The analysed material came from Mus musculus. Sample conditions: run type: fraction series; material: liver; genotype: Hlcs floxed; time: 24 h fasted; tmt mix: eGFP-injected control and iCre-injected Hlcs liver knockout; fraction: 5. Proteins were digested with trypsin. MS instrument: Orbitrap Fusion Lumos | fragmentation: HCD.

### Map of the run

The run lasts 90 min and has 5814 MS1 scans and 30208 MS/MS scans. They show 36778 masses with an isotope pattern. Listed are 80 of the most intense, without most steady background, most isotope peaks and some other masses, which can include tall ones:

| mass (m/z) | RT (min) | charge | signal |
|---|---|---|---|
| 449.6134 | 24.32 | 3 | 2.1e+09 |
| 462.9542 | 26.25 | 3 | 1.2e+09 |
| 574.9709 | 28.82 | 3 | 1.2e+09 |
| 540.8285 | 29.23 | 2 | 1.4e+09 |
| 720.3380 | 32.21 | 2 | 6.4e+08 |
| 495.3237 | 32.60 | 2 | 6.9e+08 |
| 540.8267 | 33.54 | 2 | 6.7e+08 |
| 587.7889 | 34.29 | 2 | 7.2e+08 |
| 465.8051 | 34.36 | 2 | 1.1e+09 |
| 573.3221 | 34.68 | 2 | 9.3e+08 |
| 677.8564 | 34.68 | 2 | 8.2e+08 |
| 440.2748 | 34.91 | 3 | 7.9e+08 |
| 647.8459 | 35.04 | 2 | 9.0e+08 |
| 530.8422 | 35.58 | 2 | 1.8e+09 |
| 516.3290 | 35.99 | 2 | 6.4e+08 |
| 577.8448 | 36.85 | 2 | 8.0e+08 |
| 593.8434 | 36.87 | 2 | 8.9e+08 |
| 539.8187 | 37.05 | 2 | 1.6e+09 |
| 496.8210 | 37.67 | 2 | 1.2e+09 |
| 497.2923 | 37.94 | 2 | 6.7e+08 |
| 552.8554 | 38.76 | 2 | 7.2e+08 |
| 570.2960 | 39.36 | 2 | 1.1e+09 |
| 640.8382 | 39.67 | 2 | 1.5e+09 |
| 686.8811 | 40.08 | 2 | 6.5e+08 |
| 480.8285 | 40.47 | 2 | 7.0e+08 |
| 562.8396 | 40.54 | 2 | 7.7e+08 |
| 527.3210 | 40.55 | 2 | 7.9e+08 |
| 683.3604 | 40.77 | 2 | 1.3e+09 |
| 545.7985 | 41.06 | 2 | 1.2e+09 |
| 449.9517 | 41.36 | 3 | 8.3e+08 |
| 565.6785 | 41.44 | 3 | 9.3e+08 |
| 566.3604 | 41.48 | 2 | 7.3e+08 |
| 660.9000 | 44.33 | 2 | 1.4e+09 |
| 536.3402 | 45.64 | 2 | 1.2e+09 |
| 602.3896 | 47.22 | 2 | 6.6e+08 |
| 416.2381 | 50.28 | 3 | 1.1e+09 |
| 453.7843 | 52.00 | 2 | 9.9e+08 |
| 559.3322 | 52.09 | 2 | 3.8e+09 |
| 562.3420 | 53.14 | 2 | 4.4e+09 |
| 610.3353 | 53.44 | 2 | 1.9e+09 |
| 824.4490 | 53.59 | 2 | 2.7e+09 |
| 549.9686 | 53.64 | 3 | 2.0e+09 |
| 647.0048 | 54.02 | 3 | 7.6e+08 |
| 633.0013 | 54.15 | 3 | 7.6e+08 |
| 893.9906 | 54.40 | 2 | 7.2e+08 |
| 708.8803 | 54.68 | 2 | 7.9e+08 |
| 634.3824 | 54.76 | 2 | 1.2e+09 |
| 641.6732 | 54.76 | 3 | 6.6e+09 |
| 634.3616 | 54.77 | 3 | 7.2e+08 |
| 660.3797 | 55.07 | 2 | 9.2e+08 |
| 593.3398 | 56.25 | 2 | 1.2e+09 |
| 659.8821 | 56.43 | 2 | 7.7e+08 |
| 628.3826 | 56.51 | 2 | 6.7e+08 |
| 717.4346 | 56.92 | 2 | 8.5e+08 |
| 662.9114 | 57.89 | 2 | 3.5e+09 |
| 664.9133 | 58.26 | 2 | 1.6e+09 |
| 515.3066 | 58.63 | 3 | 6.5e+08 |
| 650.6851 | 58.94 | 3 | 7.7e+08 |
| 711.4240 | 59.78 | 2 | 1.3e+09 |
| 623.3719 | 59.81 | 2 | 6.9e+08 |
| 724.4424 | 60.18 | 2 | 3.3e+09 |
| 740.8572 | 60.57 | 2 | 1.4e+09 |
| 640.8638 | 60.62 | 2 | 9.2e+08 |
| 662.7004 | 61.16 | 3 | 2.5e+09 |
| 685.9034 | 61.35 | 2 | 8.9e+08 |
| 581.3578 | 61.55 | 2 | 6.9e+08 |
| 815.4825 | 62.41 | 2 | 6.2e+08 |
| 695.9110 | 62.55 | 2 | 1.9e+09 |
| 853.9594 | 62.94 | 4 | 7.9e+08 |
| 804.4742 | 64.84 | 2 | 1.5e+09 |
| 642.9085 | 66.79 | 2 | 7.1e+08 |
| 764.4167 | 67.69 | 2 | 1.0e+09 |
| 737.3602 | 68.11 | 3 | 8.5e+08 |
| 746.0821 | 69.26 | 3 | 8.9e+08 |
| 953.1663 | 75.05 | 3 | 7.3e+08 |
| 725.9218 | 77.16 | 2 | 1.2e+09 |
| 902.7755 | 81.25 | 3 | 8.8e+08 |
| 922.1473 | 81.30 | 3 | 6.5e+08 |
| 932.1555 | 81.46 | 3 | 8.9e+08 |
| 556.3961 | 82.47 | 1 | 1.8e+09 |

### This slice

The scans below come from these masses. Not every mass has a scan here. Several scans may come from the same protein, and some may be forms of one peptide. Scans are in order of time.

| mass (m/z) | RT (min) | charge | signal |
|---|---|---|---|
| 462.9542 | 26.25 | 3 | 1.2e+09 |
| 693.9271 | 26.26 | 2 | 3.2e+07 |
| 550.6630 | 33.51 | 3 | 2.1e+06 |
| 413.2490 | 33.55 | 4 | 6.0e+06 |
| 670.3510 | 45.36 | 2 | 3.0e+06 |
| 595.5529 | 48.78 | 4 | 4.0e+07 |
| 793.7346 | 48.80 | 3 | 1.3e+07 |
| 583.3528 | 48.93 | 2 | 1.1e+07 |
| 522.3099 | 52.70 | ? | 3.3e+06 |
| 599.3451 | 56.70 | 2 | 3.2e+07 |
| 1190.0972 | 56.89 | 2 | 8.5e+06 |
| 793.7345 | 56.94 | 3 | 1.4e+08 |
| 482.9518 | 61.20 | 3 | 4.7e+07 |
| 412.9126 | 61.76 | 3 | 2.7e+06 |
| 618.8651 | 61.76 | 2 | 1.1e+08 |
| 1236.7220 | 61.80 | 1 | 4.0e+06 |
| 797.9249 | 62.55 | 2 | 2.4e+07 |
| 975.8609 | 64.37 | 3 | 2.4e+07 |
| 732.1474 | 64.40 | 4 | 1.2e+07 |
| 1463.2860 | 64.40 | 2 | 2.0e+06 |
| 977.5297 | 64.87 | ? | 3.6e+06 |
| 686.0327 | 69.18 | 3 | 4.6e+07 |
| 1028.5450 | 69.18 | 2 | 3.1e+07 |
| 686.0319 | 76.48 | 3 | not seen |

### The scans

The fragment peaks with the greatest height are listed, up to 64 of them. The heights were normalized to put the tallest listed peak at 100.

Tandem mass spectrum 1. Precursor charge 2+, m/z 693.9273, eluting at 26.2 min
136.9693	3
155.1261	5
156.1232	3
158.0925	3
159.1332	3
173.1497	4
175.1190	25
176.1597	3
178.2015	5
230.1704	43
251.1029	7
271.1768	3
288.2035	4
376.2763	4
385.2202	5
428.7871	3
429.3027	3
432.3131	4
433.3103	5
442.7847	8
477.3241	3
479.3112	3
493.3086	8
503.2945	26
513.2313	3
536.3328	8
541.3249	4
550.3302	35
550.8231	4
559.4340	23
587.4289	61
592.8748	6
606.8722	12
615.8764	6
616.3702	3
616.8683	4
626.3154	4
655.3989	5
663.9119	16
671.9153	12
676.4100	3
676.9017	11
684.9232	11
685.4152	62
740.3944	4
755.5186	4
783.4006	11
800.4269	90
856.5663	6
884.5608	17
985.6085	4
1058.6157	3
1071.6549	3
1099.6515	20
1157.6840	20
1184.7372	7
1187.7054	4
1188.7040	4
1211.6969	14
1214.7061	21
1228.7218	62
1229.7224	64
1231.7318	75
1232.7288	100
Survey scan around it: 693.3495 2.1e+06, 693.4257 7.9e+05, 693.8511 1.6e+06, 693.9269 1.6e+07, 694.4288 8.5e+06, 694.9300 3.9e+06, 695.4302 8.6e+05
Fragment assignments: 175.1190 -> y1 | 288.2035 -> y2 | 503.2945 -> y4 | 800.4269 -> y7 | 587.4289 -> b1 | 755.5186 -> b3 | 884.5608 -> b4 | 442.7847 -> b4(2+) | 985.6085 -> b5 | 493.3086 -> b5(2+) | 1099.6515 -> b6 | 550.3302 -> b6(2+) | 606.8722 -> b7(2+) | 158.0925 -> y1-17 | 271.1768 -> y2-17 | 385.2202 -> y3-17 | 783.4006 -> y7-17 | 541.3249 -> b6-18(2+) | 559.4340 -> a1 | 856.5663 -> a4 | 1071.6549 -> a6 | 684.9232 -> prec-18(2+) | 685.4152 -> prec-17(2+) | 513.2313 -> internal-PAETN | 626.3154 -> internal-PAETNL | 230.1704 -> tag ion
Putative IDs:
1. (+229.16)-K(+229.16)PAETNLR (0.99)
From: Glutamine synthetase (Glul, P15105)

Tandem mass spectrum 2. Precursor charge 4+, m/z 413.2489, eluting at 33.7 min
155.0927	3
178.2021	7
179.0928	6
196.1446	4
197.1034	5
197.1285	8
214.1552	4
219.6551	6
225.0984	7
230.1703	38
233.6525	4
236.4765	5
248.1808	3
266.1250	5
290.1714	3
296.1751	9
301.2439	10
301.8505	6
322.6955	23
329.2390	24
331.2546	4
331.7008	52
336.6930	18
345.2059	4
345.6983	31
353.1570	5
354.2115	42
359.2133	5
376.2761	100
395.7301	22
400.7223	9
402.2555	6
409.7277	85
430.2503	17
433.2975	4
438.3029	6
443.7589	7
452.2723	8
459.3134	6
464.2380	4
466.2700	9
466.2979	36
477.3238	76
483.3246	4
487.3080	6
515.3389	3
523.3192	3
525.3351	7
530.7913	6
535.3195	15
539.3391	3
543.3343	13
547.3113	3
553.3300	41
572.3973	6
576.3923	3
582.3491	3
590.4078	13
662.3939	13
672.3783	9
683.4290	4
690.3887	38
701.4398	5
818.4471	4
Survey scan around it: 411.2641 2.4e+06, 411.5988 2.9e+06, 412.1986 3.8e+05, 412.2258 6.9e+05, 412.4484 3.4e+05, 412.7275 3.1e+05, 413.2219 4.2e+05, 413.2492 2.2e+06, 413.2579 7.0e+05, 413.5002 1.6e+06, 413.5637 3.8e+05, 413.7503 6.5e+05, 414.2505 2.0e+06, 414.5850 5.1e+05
Fragment assignments: 376.2761 -> y1 | 477.3238 -> y2 | 590.4078 -> y3 | 329.2390 -> b1 | 466.2979 -> b2 | 233.6525 -> b2(2+) | 553.3300 -> b3 | 690.3887 -> b4 | 345.6983 -> b4(2+) | 818.4471 -> b5 | 409.7277 -> b5(2+) | 466.2700 -> b6(2+) | 530.7913 -> b7(2+) | 459.3134 -> y2-18 | 572.3973 -> y3-18 | 701.4398 -> y4-18 | 535.3195 -> b3-18 | 672.3783 -> b4-18 | 336.6930 -> b4-18(2+) | 400.7223 -> b5-18(2+) | 301.2439 -> a1 | 438.3029 -> a2 | 525.3351 -> a3 | 662.3939 -> a4 | 197.1034 -> internal-HS-28 | 225.0984 -> internal-HS | 266.1250 -> internal-HQ | 353.1570 -> internal-SHQ | 230.1703 -> tag ion
Putative IDs:
1. (+229.16)-VHSHQIELTK(+229.16) (0.99)
From: Phospholipid-transporting ATPase 11C (Atp11c, Q9QZW0)

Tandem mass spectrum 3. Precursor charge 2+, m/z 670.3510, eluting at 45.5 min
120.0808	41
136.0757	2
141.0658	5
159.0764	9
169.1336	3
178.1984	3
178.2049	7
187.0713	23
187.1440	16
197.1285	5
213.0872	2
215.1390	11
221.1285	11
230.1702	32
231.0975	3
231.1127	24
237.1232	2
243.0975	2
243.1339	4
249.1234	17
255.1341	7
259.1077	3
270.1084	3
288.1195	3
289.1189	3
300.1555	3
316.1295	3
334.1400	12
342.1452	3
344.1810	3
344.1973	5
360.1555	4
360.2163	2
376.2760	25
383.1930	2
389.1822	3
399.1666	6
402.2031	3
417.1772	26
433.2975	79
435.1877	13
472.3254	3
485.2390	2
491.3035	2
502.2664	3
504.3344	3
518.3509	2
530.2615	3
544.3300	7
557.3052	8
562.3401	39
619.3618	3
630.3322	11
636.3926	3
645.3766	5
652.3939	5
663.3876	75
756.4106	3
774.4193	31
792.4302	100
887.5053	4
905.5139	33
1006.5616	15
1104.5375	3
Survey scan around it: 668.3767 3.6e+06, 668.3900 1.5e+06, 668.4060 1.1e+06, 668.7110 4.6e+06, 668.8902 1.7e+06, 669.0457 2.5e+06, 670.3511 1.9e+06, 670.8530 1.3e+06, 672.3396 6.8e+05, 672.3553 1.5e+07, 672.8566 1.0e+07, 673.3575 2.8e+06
Fragment assignments: 376.2760 -> y1 | 433.2975 -> y2 | 562.3401 -> y3 | 663.3876 -> y4 | 792.4302 -> y5 | 905.5139 -> y6 | 1006.5616 -> y7 | 187.0713 -> b2 | 334.1400 -> b3 | 435.1877 -> b4 | 544.3300 -> y3-18 | 645.3766 -> y4-18 | 774.4193 -> y5-18 | 887.5053 -> y6-18 | 316.1295 -> b3-18 | 417.1772 -> b4-18 | 530.2615 -> b5-18 | 159.0764 -> a2 | 187.1440 -> internal-TI-28 | 197.1285 -> internal-TI-18 | 213.0872 -> internal-ET-18 | 215.1390 -> internal-TI | 221.1285 -> internal-FT-28 | 231.0975 -> internal-ET | 231.1127 -> internal-FT-18 | 243.1339 -> internal-IE | 249.1234 -> internal-FT | 270.1084 -> internal-TEG-18 | 288.1195 -> internal-TEG | 344.1810 -> internal-TIE | 120.0808 -> imm F | 230.1702 -> tag ion
Putative IDs:
1. GEFTIETEGK(+229.16) (0.99)
From: Glycine--tRNA ligase (Gars1, Q9CZD3)

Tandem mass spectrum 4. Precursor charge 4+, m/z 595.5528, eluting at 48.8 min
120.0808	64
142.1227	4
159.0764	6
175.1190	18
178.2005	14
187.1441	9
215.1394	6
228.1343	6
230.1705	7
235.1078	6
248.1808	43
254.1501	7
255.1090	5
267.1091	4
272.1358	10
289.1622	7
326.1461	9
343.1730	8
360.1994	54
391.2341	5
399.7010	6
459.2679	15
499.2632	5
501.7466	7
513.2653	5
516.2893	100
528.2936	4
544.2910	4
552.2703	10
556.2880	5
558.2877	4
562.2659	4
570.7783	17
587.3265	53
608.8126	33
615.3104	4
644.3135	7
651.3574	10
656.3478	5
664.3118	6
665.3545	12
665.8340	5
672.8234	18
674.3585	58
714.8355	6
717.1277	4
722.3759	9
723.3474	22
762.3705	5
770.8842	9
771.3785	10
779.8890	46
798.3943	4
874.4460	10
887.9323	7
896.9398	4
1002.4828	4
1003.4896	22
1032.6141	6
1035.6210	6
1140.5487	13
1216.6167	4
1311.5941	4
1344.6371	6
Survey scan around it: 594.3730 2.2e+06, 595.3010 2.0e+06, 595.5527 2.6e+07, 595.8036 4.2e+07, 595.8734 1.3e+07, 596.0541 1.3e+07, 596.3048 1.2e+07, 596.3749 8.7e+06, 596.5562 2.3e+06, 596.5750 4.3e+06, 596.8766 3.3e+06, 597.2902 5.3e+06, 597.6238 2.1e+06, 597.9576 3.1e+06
Fragment assignments: 175.1190 -> y1 | 289.1622 -> y2 | 360.1994 -> y3 | 459.2679 -> y4 | 516.2893 -> y5 | 587.3265 -> y6 | 674.3585 -> y7 | 1216.6167 -> b9 | 608.8126 -> b9(2+) | 665.3545 -> b10(2+) | 722.3759 -> b11(2+) | 779.8890 -> b12(2+) | 896.9398 -> b14(2+) | 272.1358 -> y2-17 | 343.1730 -> y3-17 | 499.2632 -> y5-17 | 656.3478 -> y7-18 | 770.8842 -> b12-18(2+) | 771.3785 -> b12-17(2+) | 887.9323 -> b14-18(2+) | 159.0764 -> internal-TG | 228.1343 -> internal-NI | 235.1078 -> internal-FS | 267.1091 -> internal-HE | 120.0808 -> imm F | 230.1705 -> tag ion
Putative IDs:
1. (+229.16)-LTGFHETSNINDFSAGVANR (0.99)
From: Glutamine synthetase (Glul, P15105)

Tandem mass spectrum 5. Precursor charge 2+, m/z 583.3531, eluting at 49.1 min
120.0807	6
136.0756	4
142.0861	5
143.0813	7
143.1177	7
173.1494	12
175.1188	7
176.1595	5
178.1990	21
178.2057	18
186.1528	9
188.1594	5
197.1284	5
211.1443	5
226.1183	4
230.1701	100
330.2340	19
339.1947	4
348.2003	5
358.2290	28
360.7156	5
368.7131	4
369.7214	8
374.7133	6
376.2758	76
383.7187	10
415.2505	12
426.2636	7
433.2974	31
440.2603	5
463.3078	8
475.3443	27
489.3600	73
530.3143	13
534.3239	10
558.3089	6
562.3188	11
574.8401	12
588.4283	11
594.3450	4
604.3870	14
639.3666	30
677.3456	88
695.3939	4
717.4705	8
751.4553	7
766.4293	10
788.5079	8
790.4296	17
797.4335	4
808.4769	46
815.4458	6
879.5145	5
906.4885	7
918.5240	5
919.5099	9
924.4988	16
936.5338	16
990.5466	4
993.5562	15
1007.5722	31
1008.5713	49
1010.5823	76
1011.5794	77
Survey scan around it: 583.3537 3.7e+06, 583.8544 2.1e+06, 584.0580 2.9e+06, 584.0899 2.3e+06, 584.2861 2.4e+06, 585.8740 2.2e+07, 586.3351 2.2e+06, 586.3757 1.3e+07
Fragment assignments: 376.2758 -> y1 | 475.3443 -> y2 | 604.3870 -> y3 | 808.4769 -> y5 | 879.5145 -> y6 | 440.2603 -> y6(2+) | 358.2290 -> b2 | 562.3188 -> b4 | 790.4296 -> b6 | 330.2340 -> a2 | 534.3239 -> a4 | 574.8401 -> prec-17(2+) | 120.0807 -> imm F | 230.1701 -> tag ion
Putative IDs:
1. (+229.16)-GAFGEVK(+229.16) (0.75)
2. (+229.16)-GAGFEVK(+229.16) (0.15)
From: Serine/threonine kinase 38 (Stk38, A0A3B2WAZ4), if the peptide is right

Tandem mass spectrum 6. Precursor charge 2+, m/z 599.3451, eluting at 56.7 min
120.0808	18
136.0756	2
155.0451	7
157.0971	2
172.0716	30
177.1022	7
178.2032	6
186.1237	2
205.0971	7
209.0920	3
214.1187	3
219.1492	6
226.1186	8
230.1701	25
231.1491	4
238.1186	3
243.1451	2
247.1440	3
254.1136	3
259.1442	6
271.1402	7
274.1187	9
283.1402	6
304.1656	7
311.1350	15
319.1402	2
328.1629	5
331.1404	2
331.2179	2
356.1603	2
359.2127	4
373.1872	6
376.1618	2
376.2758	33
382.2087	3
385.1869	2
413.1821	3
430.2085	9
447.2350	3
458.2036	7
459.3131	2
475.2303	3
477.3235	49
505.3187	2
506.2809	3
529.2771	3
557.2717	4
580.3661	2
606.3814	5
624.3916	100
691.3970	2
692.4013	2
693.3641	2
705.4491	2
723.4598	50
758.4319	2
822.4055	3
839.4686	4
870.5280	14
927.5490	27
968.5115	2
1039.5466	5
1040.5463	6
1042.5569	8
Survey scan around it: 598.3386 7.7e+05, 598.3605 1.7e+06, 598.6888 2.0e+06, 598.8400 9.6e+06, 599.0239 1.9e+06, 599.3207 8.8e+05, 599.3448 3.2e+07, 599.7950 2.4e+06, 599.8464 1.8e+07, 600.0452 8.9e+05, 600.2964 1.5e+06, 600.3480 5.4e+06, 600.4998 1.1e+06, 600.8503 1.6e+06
Fragment assignments: 376.2758 -> y1 | 477.3235 -> y2 | 624.3916 -> y3 | 723.4598 -> y4 | 870.5280 -> y5 | 927.5490 -> y6 | 172.0716 -> b2 | 271.1402 -> b3 | 328.1629 -> b4 | 475.2303 -> b5 | 459.3131 -> y2-18 | 606.3814 -> y3-18 | 705.4491 -> y4-18 | 155.0451 -> b2-17 | 254.1136 -> b3-17 | 311.1350 -> b4-17 | 458.2036 -> b5-17 | 557.2717 -> b6-17 | 243.1451 -> a3 | 447.2350 -> a5 | 157.0971 -> internal-VG | 177.1022 -> internal-GF-28 | 186.1237 -> internal-NV-28 | 205.0971 -> internal-GF | 214.1187 -> internal-NV | 219.1492 -> internal-FV-28 | 247.1440 -> internal-FV | 304.1656 -> internal-VGF | 120.0808 -> imm F | 230.1701 -> tag ion
Putative IDs:
1. GNVGFVFTK(+229.16) (0.99)
From: Large ribosomal subunit protein uL10 (Rplp0, P14869)

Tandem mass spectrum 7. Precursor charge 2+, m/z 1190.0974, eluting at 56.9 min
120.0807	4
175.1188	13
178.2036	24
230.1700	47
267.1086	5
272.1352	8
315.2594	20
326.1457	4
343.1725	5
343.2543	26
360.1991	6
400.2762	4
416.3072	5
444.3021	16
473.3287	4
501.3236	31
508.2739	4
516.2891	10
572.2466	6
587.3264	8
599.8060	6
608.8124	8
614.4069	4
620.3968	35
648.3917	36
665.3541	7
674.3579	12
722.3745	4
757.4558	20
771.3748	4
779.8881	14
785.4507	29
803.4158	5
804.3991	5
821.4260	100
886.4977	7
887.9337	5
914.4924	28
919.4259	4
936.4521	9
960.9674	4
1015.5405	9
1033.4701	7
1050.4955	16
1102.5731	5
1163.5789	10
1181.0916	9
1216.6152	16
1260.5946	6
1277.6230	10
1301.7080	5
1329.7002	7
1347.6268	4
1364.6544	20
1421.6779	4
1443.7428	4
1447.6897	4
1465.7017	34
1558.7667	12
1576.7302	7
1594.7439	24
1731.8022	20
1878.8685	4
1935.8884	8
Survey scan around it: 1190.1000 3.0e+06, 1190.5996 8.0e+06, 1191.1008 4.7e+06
Same neutral mass as scan 4, in a different charge state, but 8 min later. The peaks in common include scan 4's b10(2+), b11(2+), b12(2+), y1, y3, y5, y6 and y7.
Fragment assignments: 175.1188 -> y1 | 360.1991 -> y3 | 516.2891 -> y5 | 587.3264 -> y6 | 674.3579 -> y7 | 821.4260 -> y8 | 936.4521 -> y9 | 1050.4955 -> y10 | 1163.5789 -> y11 | 1277.6230 -> y12 | 1364.6544 -> y13 | 1465.7017 -> y14 | 1594.7439 -> y15 | 1731.8022 -> y16 | 1878.8685 -> y17 | 1935.8884 -> y18 | 343.2543 -> b1 | 444.3021 -> b2 | 501.3236 -> b3 | 648.3917 -> b4 | 785.4507 -> b5 | 914.4924 -> b6 | 1015.5405 -> b7 | 1102.5731 -> b8 | 1216.6152 -> b9 | 1329.7002 -> b10 | 665.3541 -> b10(2+) | 1443.7428 -> b11 | 722.3745 -> b11(2+) | 1558.7667 -> b12 | 779.8881 -> b12(2+) | 960.9674 -> b16(2+) | 272.1352 -> y2-17 | 343.1725 -> y3-17 | 803.4158 -> y8-18 | 804.3991 -> y8-17 | 919.4259 -> y9-17 | 1033.4701 -> y10-17 | 1260.5946 -> y12-17 | 1347.6268 -> y13-17 | 1447.6897 -> y14-18 | 1576.7302 -> y15-18 | 771.3748 -> b12-17(2+) | 887.9337 -> b14-18(2+) | 315.2594 -> a1 | 416.3072 -> a2 | 473.3287 -> a3 | 620.3968 -> a4 | 757.4558 -> a5 | 886.4977 -> a6 | 1301.7080 -> a10 | 1181.0916 -> prec-18(2+) | 267.1086 -> internal-HE | 120.0807 -> imm F | 230.1700 -> tag ion
Putative IDs:
1. (+229.16)-LTGFHETSNINDFSAGVANR (0.99)
From: Glutamine synthetase (Glul, P15105)

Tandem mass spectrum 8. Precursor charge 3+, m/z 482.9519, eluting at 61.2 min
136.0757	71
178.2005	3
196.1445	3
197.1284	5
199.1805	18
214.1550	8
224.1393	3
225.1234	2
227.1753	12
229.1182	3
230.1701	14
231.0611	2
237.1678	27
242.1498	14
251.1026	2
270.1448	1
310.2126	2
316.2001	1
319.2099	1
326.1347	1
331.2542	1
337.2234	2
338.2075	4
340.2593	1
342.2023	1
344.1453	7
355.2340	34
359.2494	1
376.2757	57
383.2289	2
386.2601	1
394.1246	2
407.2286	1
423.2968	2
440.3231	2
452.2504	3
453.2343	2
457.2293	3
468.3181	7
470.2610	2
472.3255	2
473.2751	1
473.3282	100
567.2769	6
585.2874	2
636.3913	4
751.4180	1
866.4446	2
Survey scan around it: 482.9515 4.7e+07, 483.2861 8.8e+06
Fragment assignments: 376.2757 -> y1 | 473.3282 -> y2 | 237.1678 -> y2(2+) | 636.3913 -> y3 | 751.4180 -> y4 | 866.4446 -> y5 | 227.1753 -> b2 | 355.2340 -> b3 | 468.3181 -> b4 | 359.2494 -> y1-17 | 337.2234 -> b3-18 | 338.2075 -> b3-17 | 199.1805 -> a2 | 440.3231 -> a4 | 214.1550 -> internal-IQ-28 | 229.1182 -> internal-LD | 231.0611 -> internal-DD | 242.1498 -> internal-IQ | 342.2023 -> internal-LLD | 344.1453 -> internal-LDD | 394.1246 -> internal-DDY | 457.2293 -> internal-LLDD | 470.2610 -> internal-QLLD | 136.0757 -> imm Y | 230.1701 -> tag ion
Putative IDs:
1. IIQLLDDYPK(+229.16) (0.99)
From: Large ribosomal subunit protein uL10 (Rplp0, P14869)

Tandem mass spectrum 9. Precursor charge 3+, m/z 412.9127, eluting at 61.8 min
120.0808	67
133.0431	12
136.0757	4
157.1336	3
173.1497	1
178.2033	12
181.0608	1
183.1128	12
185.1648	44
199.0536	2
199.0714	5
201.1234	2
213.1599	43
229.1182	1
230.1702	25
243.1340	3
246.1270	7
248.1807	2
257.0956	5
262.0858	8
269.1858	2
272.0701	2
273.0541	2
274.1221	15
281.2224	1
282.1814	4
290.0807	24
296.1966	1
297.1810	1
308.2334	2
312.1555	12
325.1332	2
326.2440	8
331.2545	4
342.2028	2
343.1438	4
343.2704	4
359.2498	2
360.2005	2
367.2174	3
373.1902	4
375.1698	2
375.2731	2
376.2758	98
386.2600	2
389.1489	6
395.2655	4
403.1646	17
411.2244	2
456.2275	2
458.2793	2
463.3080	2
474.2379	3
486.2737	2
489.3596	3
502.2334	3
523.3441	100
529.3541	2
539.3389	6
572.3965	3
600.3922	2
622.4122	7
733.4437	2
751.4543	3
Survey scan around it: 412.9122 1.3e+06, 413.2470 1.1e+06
Fragment assignments: 376.2758 -> y1 | 523.3441 -> y2 | 622.4122 -> y3 | 751.4543 -> y4 | 213.1599 -> b2 | 326.2440 -> b3 | 486.2737 -> b4 | 359.2498 -> y1-17 | 733.4437 -> y4-18 | 308.2334 -> b3-18 | 185.1648 -> a2 | 458.2793 -> a4 | 201.1234 -> internal-EV-28 | 229.1182 -> internal-EV | 246.1270 -> internal-LC(+57.02)-28 | 262.0858 -> internal-C(+57.02)E-28 | 272.0701 -> internal-C(+57.02)E-18 | 274.1221 -> internal-LC(+57.02) | 290.0807 -> internal-C(+57.02)E | 373.1902 -> internal-VLC(+57.02) | 389.1489 -> internal-C(+57.02)EV | 403.1646 -> internal-LC(+57.02)E | 502.2334 -> internal-VLC(+57.02)E | 120.0808 -> imm F | 133.0431 -> imm C(cam) | 230.1702 -> tag ion
Putative IDs:
1. LVLC(+57.02)EVFK(+229.16) (0.99)
From: Glutamine synthetase (Glul, P15105)

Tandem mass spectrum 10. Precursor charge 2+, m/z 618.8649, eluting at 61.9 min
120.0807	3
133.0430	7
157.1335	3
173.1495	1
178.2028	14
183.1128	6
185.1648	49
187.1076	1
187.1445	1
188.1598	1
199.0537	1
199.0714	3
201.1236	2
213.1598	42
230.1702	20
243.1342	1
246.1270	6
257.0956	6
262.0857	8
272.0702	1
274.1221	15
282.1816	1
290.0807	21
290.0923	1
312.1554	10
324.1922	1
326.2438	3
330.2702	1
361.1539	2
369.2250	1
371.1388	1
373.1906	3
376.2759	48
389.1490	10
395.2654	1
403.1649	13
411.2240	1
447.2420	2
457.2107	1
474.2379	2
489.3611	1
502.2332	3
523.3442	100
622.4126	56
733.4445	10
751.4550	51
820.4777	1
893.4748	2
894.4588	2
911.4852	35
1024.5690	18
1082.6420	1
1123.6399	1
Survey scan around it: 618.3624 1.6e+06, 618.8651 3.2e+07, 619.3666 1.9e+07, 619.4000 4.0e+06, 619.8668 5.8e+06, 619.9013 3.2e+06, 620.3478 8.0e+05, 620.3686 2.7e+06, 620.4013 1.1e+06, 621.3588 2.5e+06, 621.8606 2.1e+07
The same neutral mass as scan 9, at another charge and at about the same time. The peaks in common include scan 9's b2, b3, y1, y2, y3 and y4.
Fragment assignments: 376.2759 -> y1 | 523.3442 -> y2 | 622.4126 -> y3 | 751.4550 -> y4 | 911.4852 -> y5 | 1024.5690 -> y6 | 1123.6399 -> y7 | 213.1598 -> b2 | 326.2438 -> b3 | 733.4445 -> y4-18 | 893.4748 -> y5-18 | 894.4588 -> y5-17 | 447.2420 -> y5-18(2+) | 185.1648 -> a2 | 246.1270 -> internal-LC(+57.02)-28 | 262.0857 -> internal-C(+57.02)E-28 | 272.0702 -> internal-C(+57.02)E-18 | 274.1221 -> internal-LC(+57.02) | 290.0807 -> internal-C(+57.02)E | 371.1388 -> internal-C(+57.02)EV-18 | 373.1906 -> internal-VLC(+57.02) | 389.1490 -> internal-C(+57.02)EV | 403.1649 -> internal-LC(+57.02)E | 502.2332 -> internal-VLC(+57.02)E | 120.0807 -> imm F | 133.0430 -> imm C(cam) | 230.1702 -> tag ion
Putative IDs:
1. LVLC(+57.02)EVFK(+229.16) (0.99)
From: Glutamine synthetase (Glul, P15105)

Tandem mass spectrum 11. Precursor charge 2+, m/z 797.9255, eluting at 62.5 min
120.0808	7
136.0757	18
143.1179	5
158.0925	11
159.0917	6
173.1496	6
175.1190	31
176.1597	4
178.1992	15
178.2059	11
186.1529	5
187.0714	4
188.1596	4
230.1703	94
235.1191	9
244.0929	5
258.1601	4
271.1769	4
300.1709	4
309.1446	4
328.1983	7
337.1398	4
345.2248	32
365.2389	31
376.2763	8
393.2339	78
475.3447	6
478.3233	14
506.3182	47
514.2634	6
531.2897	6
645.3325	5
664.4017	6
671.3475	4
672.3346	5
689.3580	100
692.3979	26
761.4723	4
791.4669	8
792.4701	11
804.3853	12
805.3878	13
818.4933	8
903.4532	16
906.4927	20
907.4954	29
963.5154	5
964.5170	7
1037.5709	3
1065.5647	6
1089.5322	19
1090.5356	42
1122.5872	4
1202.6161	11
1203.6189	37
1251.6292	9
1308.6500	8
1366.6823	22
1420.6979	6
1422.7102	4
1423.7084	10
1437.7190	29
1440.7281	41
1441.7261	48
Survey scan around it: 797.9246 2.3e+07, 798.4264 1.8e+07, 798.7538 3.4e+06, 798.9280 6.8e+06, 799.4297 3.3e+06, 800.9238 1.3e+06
Fragment assignments: 175.1190 -> y1 | 345.2248 -> y3 | 531.2897 -> y5 | 689.3580 -> y7 | 804.3853 -> y8 | 903.4532 -> y9 | 1089.5322 -> y10 | 1202.6161 -> y11 | 393.2339 -> b1 | 506.3182 -> b2 | 692.3979 -> b3 | 791.4669 -> b4 | 906.4927 -> b5 | 963.5154 -> b6 | 158.0925 -> y1-17 | 271.1769 -> y2-17 | 328.1983 -> y3-17 | 514.2634 -> y5-17 | 671.3475 -> y7-18 | 672.3346 -> y7-17 | 365.2389 -> a1 | 478.3233 -> a2 | 664.4017 -> a3 | 187.0714 -> internal-GE | 244.0929 -> internal-GEG | 300.1709 -> internal-IW | 136.0757 -> imm Y | 159.0917 -> imm W | 230.1703 -> tag ion
Putative IDs:
1. (+229.16)-YIWVDGTGEGLR (0.99)
From: Glutamine synthetase (Glul, P15105)

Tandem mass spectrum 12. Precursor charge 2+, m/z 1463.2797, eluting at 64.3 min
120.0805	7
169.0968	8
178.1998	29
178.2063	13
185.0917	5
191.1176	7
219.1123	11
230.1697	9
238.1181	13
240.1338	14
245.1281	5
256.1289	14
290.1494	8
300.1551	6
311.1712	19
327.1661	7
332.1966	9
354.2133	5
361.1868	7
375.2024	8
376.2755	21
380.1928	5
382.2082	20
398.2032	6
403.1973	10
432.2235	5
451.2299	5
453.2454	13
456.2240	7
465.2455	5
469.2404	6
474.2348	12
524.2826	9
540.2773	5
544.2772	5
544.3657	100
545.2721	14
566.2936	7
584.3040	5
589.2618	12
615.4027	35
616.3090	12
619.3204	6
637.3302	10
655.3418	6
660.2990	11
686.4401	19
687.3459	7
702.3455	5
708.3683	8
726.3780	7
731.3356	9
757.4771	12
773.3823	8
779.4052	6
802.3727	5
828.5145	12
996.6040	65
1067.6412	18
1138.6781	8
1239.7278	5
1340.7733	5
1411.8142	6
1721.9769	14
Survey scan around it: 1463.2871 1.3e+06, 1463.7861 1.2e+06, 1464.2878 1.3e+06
Fragment assignments: 376.2755 -> y1 | 544.3657 -> y3 | 615.4027 -> y4 | 686.4401 -> y5 | 757.4771 -> y6 | 828.5145 -> y7 | 996.6040 -> y9 | 1067.6412 -> y10 | 1138.6781 -> y11 | 1239.7278 -> y12 | 1340.7733 -> y13 | 1411.8142 -> y14 | 1721.9769 -> y18 | 219.1123 -> b2 | 332.1966 -> b3 | 702.3455 -> b7 | 773.3823 -> b8 | 191.1176 -> a2 | 169.0968 -> internal-AP | 185.0917 -> internal-PS | 238.1181 -> internal-PSA-18 | 240.1338 -> internal-AAP | 256.1289 -> internal-PSA | 290.1494 -> internal-AFA | 300.1551 -> internal-LAD | 311.1712 -> internal-AAAP | 361.1868 -> internal-AFAA | 382.2082 -> internal-PAAAA | 403.1973 -> internal-PSAF | 453.2454 -> internal-PAAAAA | 474.2348 -> internal-PSAFA | 545.2721 -> internal-PSAFAA | 120.0805 -> imm F | 230.1697 -> tag ion
Putative IDs:
1. AFLADPSAFAAAAPAAAATTAAPAAAAAPAK(+229.16) (0.90)
From: Large ribosomal subunit protein uL10 (Rplp0, P14869)

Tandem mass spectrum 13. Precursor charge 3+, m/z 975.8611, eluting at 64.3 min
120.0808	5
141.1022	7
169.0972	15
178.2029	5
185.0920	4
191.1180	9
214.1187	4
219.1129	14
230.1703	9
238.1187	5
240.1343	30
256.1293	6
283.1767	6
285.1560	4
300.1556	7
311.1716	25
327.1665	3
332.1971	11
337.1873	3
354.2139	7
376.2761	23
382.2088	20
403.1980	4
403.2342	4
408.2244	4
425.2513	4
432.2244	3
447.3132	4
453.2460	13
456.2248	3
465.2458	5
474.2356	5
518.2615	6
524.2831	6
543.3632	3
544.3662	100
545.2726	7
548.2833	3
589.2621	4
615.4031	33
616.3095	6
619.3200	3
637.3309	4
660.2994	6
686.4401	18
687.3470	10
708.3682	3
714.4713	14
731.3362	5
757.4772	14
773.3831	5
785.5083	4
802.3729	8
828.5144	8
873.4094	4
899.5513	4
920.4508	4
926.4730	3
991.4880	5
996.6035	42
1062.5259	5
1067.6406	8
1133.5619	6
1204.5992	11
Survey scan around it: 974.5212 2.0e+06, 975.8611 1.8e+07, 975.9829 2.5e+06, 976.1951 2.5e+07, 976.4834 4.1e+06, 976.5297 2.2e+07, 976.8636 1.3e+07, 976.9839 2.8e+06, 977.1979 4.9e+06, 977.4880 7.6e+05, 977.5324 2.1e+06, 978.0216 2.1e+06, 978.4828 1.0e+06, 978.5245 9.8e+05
Same neutral mass as scan 12, at another charge and at about the same time. Recurring here: scan 12's y1, y3, y4, y5, y6, y7, y9 and y10.
Fragment assignments: 376.2761 -> y1 | 447.3132 -> y2 | 544.3662 -> y3 | 615.4031 -> y4 | 686.4401 -> y5 | 757.4772 -> y6 | 828.5144 -> y7 | 899.5513 -> y8 | 996.6035 -> y9 | 1067.6406 -> y10 | 219.1129 -> b2 | 332.1971 -> b3 | 403.2342 -> b4 | 518.2615 -> b5 | 773.3831 -> b8 | 920.4508 -> b9 | 991.4880 -> b10 | 1062.5259 -> b11 | 1133.5619 -> b12 | 1204.5992 -> b13 | 191.1180 -> a2 | 141.1022 -> internal-AP-28 | 169.0972 -> internal-AP | 185.0920 -> internal-PS | 214.1187 -> internal-AAA | 238.1187 -> internal-PSA-18 | 240.1343 -> internal-AAP | 256.1293 -> internal-PSA | 285.1560 -> internal-AAAA | 300.1556 -> internal-LAD | 311.1716 -> internal-AAAP | 382.2088 -> internal-PAAAA | 403.1980 -> internal-PSAF | 453.2460 -> internal-PAAAAA | 474.2356 -> internal-PSAFA | 545.2726 -> internal-PSAFAA | 120.0808 -> imm F | 230.1703 -> tag ion
Putative IDs:
1. AFLADPSAFAAAAPAAAATTAAPAAAAAPAK(+229.16) (0.99)
From: Large ribosomal subunit protein uL10 (Rplp0, P14869)

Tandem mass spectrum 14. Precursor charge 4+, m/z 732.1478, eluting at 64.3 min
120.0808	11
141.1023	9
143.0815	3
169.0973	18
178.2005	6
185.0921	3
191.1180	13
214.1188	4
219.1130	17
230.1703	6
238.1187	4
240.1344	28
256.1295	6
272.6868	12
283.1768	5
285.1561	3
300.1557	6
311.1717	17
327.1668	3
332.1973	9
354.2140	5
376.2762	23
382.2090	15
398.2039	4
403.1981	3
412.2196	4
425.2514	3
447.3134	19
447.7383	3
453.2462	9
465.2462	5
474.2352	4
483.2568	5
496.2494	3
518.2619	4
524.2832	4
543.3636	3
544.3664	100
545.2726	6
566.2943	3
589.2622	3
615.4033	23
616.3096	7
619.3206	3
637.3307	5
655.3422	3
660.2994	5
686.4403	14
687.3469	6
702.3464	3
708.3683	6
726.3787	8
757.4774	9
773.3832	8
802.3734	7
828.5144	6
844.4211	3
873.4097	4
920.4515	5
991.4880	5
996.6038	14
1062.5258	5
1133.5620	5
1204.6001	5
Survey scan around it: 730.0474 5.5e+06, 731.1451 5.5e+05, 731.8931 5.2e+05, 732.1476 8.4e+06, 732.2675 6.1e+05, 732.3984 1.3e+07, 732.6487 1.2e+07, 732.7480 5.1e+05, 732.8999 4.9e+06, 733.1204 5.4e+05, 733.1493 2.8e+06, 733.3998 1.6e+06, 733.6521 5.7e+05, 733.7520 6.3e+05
The same neutral mass as scan 13, at another charge and at about the same time. The peaks in common include scan 13's y1, y2, y3, y4, y5, y6, y7 and y9.
Fragment assignments: 376.2762 -> y1 | 447.3134 -> y2 | 544.3664 -> y3 | 272.6868 -> y3(2+) | 615.4033 -> y4 | 686.4403 -> y5 | 757.4774 -> y6 | 828.5144 -> y7 | 996.6038 -> y9 | 219.1130 -> b2 | 332.1973 -> b3 | 518.2619 -> b5 | 702.3464 -> b7 | 773.3832 -> b8 | 920.4515 -> b9 | 991.4880 -> b10 | 1062.5258 -> b11 | 1133.5620 -> b12 | 1204.6001 -> b13 | 191.1180 -> a2 | 141.1023 -> internal-AP-28 | 143.0815 -> internal-AA | 169.0973 -> internal-AP | 185.0921 -> internal-PS | 214.1188 -> internal-AAA | 238.1187 -> internal-PSA-18 | 240.1344 -> internal-AAP | 256.1295 -> internal-PSA | 285.1561 -> internal-AAAA | 300.1557 -> internal-LAD | 311.1717 -> internal-AAAP | 382.2090 -> internal-PAAAA | 403.1981 -> internal-PSAF | 453.2462 -> internal-PAAAAA | 474.2352 -> internal-PSAFA | 483.2568 -> internal-PAAAAT | 545.2726 -> internal-PSAFAA | 120.0808 -> imm F | 230.1703 -> tag ion
Putative IDs:
1. AFLADPSAFAAAAPAAAATTAAPAAAAAPAK(+229.16) (0.99)
From: Large ribosomal subunit protein uL10 (Rplp0, P14869)

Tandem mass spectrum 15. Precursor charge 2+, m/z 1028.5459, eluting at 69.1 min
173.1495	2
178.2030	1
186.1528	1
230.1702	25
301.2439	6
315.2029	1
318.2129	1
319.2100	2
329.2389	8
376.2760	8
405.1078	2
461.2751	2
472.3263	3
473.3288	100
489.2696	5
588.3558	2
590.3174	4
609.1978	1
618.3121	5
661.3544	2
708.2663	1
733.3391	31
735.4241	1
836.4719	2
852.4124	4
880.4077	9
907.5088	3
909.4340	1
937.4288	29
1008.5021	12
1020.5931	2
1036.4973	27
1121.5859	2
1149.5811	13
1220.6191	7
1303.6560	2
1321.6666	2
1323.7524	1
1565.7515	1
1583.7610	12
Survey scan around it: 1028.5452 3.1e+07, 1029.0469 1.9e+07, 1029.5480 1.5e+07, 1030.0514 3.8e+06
Fragment assignments: 376.2760 -> y1 | 473.3288 -> y2 | 588.3558 -> y3 | 735.4241 -> y4 | 836.4719 -> y5 | 907.5088 -> y6 | 1020.5931 -> y7 | 1323.7524 -> y10 | 329.2389 -> b1 | 489.2696 -> b2 | 618.3121 -> b3 | 733.3391 -> b4 | 880.4077 -> b5 | 937.4288 -> b6 | 1036.4973 -> b7 | 1149.5811 -> b8 | 1220.6191 -> b9 | 1321.6666 -> b10 | 1583.7610 -> b12 | 1303.6560 -> b10-18 | 1565.7515 -> b12-18 | 301.2439 -> a1 | 461.2751 -> a2 | 590.3174 -> a3 | 852.4124 -> a5 | 909.4340 -> a6 | 1008.5021 -> a7 | 1121.5859 -> a8 | 405.1078 -> internal-C(+57.02)ED | 230.1702 -> tag ion
Putative IDs:
1. (+229.16)-VC(+57.02)EDFGVIATFDPK(+229.16) (0.99)
From: Glutamine synthetase (Glul, P15105)

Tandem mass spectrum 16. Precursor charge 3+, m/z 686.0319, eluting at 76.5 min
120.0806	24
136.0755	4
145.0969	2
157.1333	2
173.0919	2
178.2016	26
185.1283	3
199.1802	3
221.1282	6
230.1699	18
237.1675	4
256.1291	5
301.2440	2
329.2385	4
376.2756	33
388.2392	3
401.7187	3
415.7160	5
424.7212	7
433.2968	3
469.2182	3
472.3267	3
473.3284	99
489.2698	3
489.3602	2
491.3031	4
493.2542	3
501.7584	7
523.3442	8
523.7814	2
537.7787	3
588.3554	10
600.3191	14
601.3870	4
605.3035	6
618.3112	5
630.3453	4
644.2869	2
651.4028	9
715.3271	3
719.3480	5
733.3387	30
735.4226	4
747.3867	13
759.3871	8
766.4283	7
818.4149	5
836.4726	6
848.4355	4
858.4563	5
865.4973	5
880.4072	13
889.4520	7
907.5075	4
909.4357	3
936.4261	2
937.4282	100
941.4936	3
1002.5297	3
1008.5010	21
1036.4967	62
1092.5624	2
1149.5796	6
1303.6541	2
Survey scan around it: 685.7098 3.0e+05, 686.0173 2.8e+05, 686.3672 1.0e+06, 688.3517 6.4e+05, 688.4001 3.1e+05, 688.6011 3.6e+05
The same neutral mass as scan 15, at another charge, but 7 min later. The peaks in common include that scan's b7, b8, y1, y2, y3, y4, y5 and y6.
Fragment assignments: 376.2756 -> y1 | 473.3284 -> y2 | 237.1675 -> y2(2+) | 588.3554 -> y3 | 735.4226 -> y4 | 836.4726 -> y5 | 907.5075 -> y6 | 329.2385 -> b1 | 489.2698 -> b2 | 618.3112 -> b3 | 733.3387 -> b4 | 880.4072 -> b5 | 937.4282 -> b6 | 1036.4967 -> b7 | 1149.5796 -> b8 | 715.3271 -> b4-18 | 1303.6541 -> b10-18 | 301.2440 -> a1 | 909.4357 -> a6 | 1008.5010 -> a7 | 145.0969 -> internal-AT-28 | 157.1333 -> internal-IA-28 | 173.0919 -> internal-AT | 185.1283 -> internal-IA | 120.0806 -> imm F | 230.1699 -> tag ion
Putative IDs:
1. (+229.16)-VC(+57.02)EDFGVIATFDPK(+229.16) (0.99)
From: Glutamine synthetase (Glul, P15105)

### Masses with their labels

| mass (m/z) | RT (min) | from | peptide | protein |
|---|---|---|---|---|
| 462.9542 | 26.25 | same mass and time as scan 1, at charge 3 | (+229.16)-K(+229.16)PAETNLR | Glul |
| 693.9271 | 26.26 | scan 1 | (+229.16)-K(+229.16)PAETNLR | Glul |
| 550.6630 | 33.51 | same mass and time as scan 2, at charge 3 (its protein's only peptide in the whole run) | (+229.16)-VHSHQIELTK(+229.16) | Atp11c (rests on one peptide) |
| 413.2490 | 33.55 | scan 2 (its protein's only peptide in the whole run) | (+229.16)-VHSHQIELTK(+229.16) | Atp11c (rests on one peptide) |
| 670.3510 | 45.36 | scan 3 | GEFTIETEGK(+229.16) | Gars1 |
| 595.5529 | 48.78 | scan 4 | (+229.16)-LTGFHETSNINDFSAGVANR | Glul |
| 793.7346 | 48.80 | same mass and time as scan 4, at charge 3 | (+229.16)-LTGFHETSNINDFSAGVANR | Glul |
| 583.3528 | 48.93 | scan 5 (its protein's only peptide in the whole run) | (+229.16)-GAFGEVK(+229.16) (uncertain) | Stk38, if the peptide is right (rests on one peptide) |
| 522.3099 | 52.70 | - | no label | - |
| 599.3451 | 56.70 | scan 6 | GNVGFVFTK(+229.16) | Rplp0 |
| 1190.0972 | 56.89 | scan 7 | (+229.16)-LTGFHETSNINDFSAGVANR | Glul |
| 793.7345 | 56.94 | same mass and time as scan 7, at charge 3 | (+229.16)-LTGFHETSNINDFSAGVANR | Glul |
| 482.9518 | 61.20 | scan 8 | IIQLLDDYPK(+229.16) | Rplp0 |
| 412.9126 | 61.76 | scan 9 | LVLC(+57.02)EVFK(+229.16) | Glul |
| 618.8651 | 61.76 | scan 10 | LVLC(+57.02)EVFK(+229.16) | Glul |
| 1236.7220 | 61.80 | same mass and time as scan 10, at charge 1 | LVLC(+57.02)EVFK(+229.16) | Glul |
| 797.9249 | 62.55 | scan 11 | (+229.16)-YIWVDGTGEGLR | Glul |
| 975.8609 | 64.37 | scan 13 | AFLADPSAFAAAAPAAAATTAAPAAAAAPAK(+229.16) | Rplp0 |
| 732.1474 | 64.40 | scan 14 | AFLADPSAFAAAAPAAAATTAAPAAAAAPAK(+229.16) | Rplp0 |
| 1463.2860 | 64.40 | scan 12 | AFLADPSAFAAAAPAAAATTAAPAAAAAPAK(+229.16) | Rplp0 |
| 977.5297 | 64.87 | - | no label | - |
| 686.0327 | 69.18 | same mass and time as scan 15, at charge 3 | (+229.16)-VC(+57.02)EDFGVIATFDPK(+229.16) | Glul |
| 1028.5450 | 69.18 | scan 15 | (+229.16)-VC(+57.02)EDFGVIATFDPK(+229.16) | Glul |
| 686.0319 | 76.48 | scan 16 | (+229.16)-VC(+57.02)EDFGVIATFDPK(+229.16) | Glul |

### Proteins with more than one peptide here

- Scans 1, 4, 7, 9, 10, 11, 15 and 16: 5 peptides of Glutamine synthetase (Glul, P15105). These scans cover residues 30-41, 96-103, 107-114, 228-241 and 300-319 of its 373 residues.
- Scans 6, 8, 12, 13 and 14: 3 peptides of Large ribosomal subunit protein uL10 (Rplp0, P14869). These scans cover residues 17-26, 84-92 and 267-297 of its 317 residues.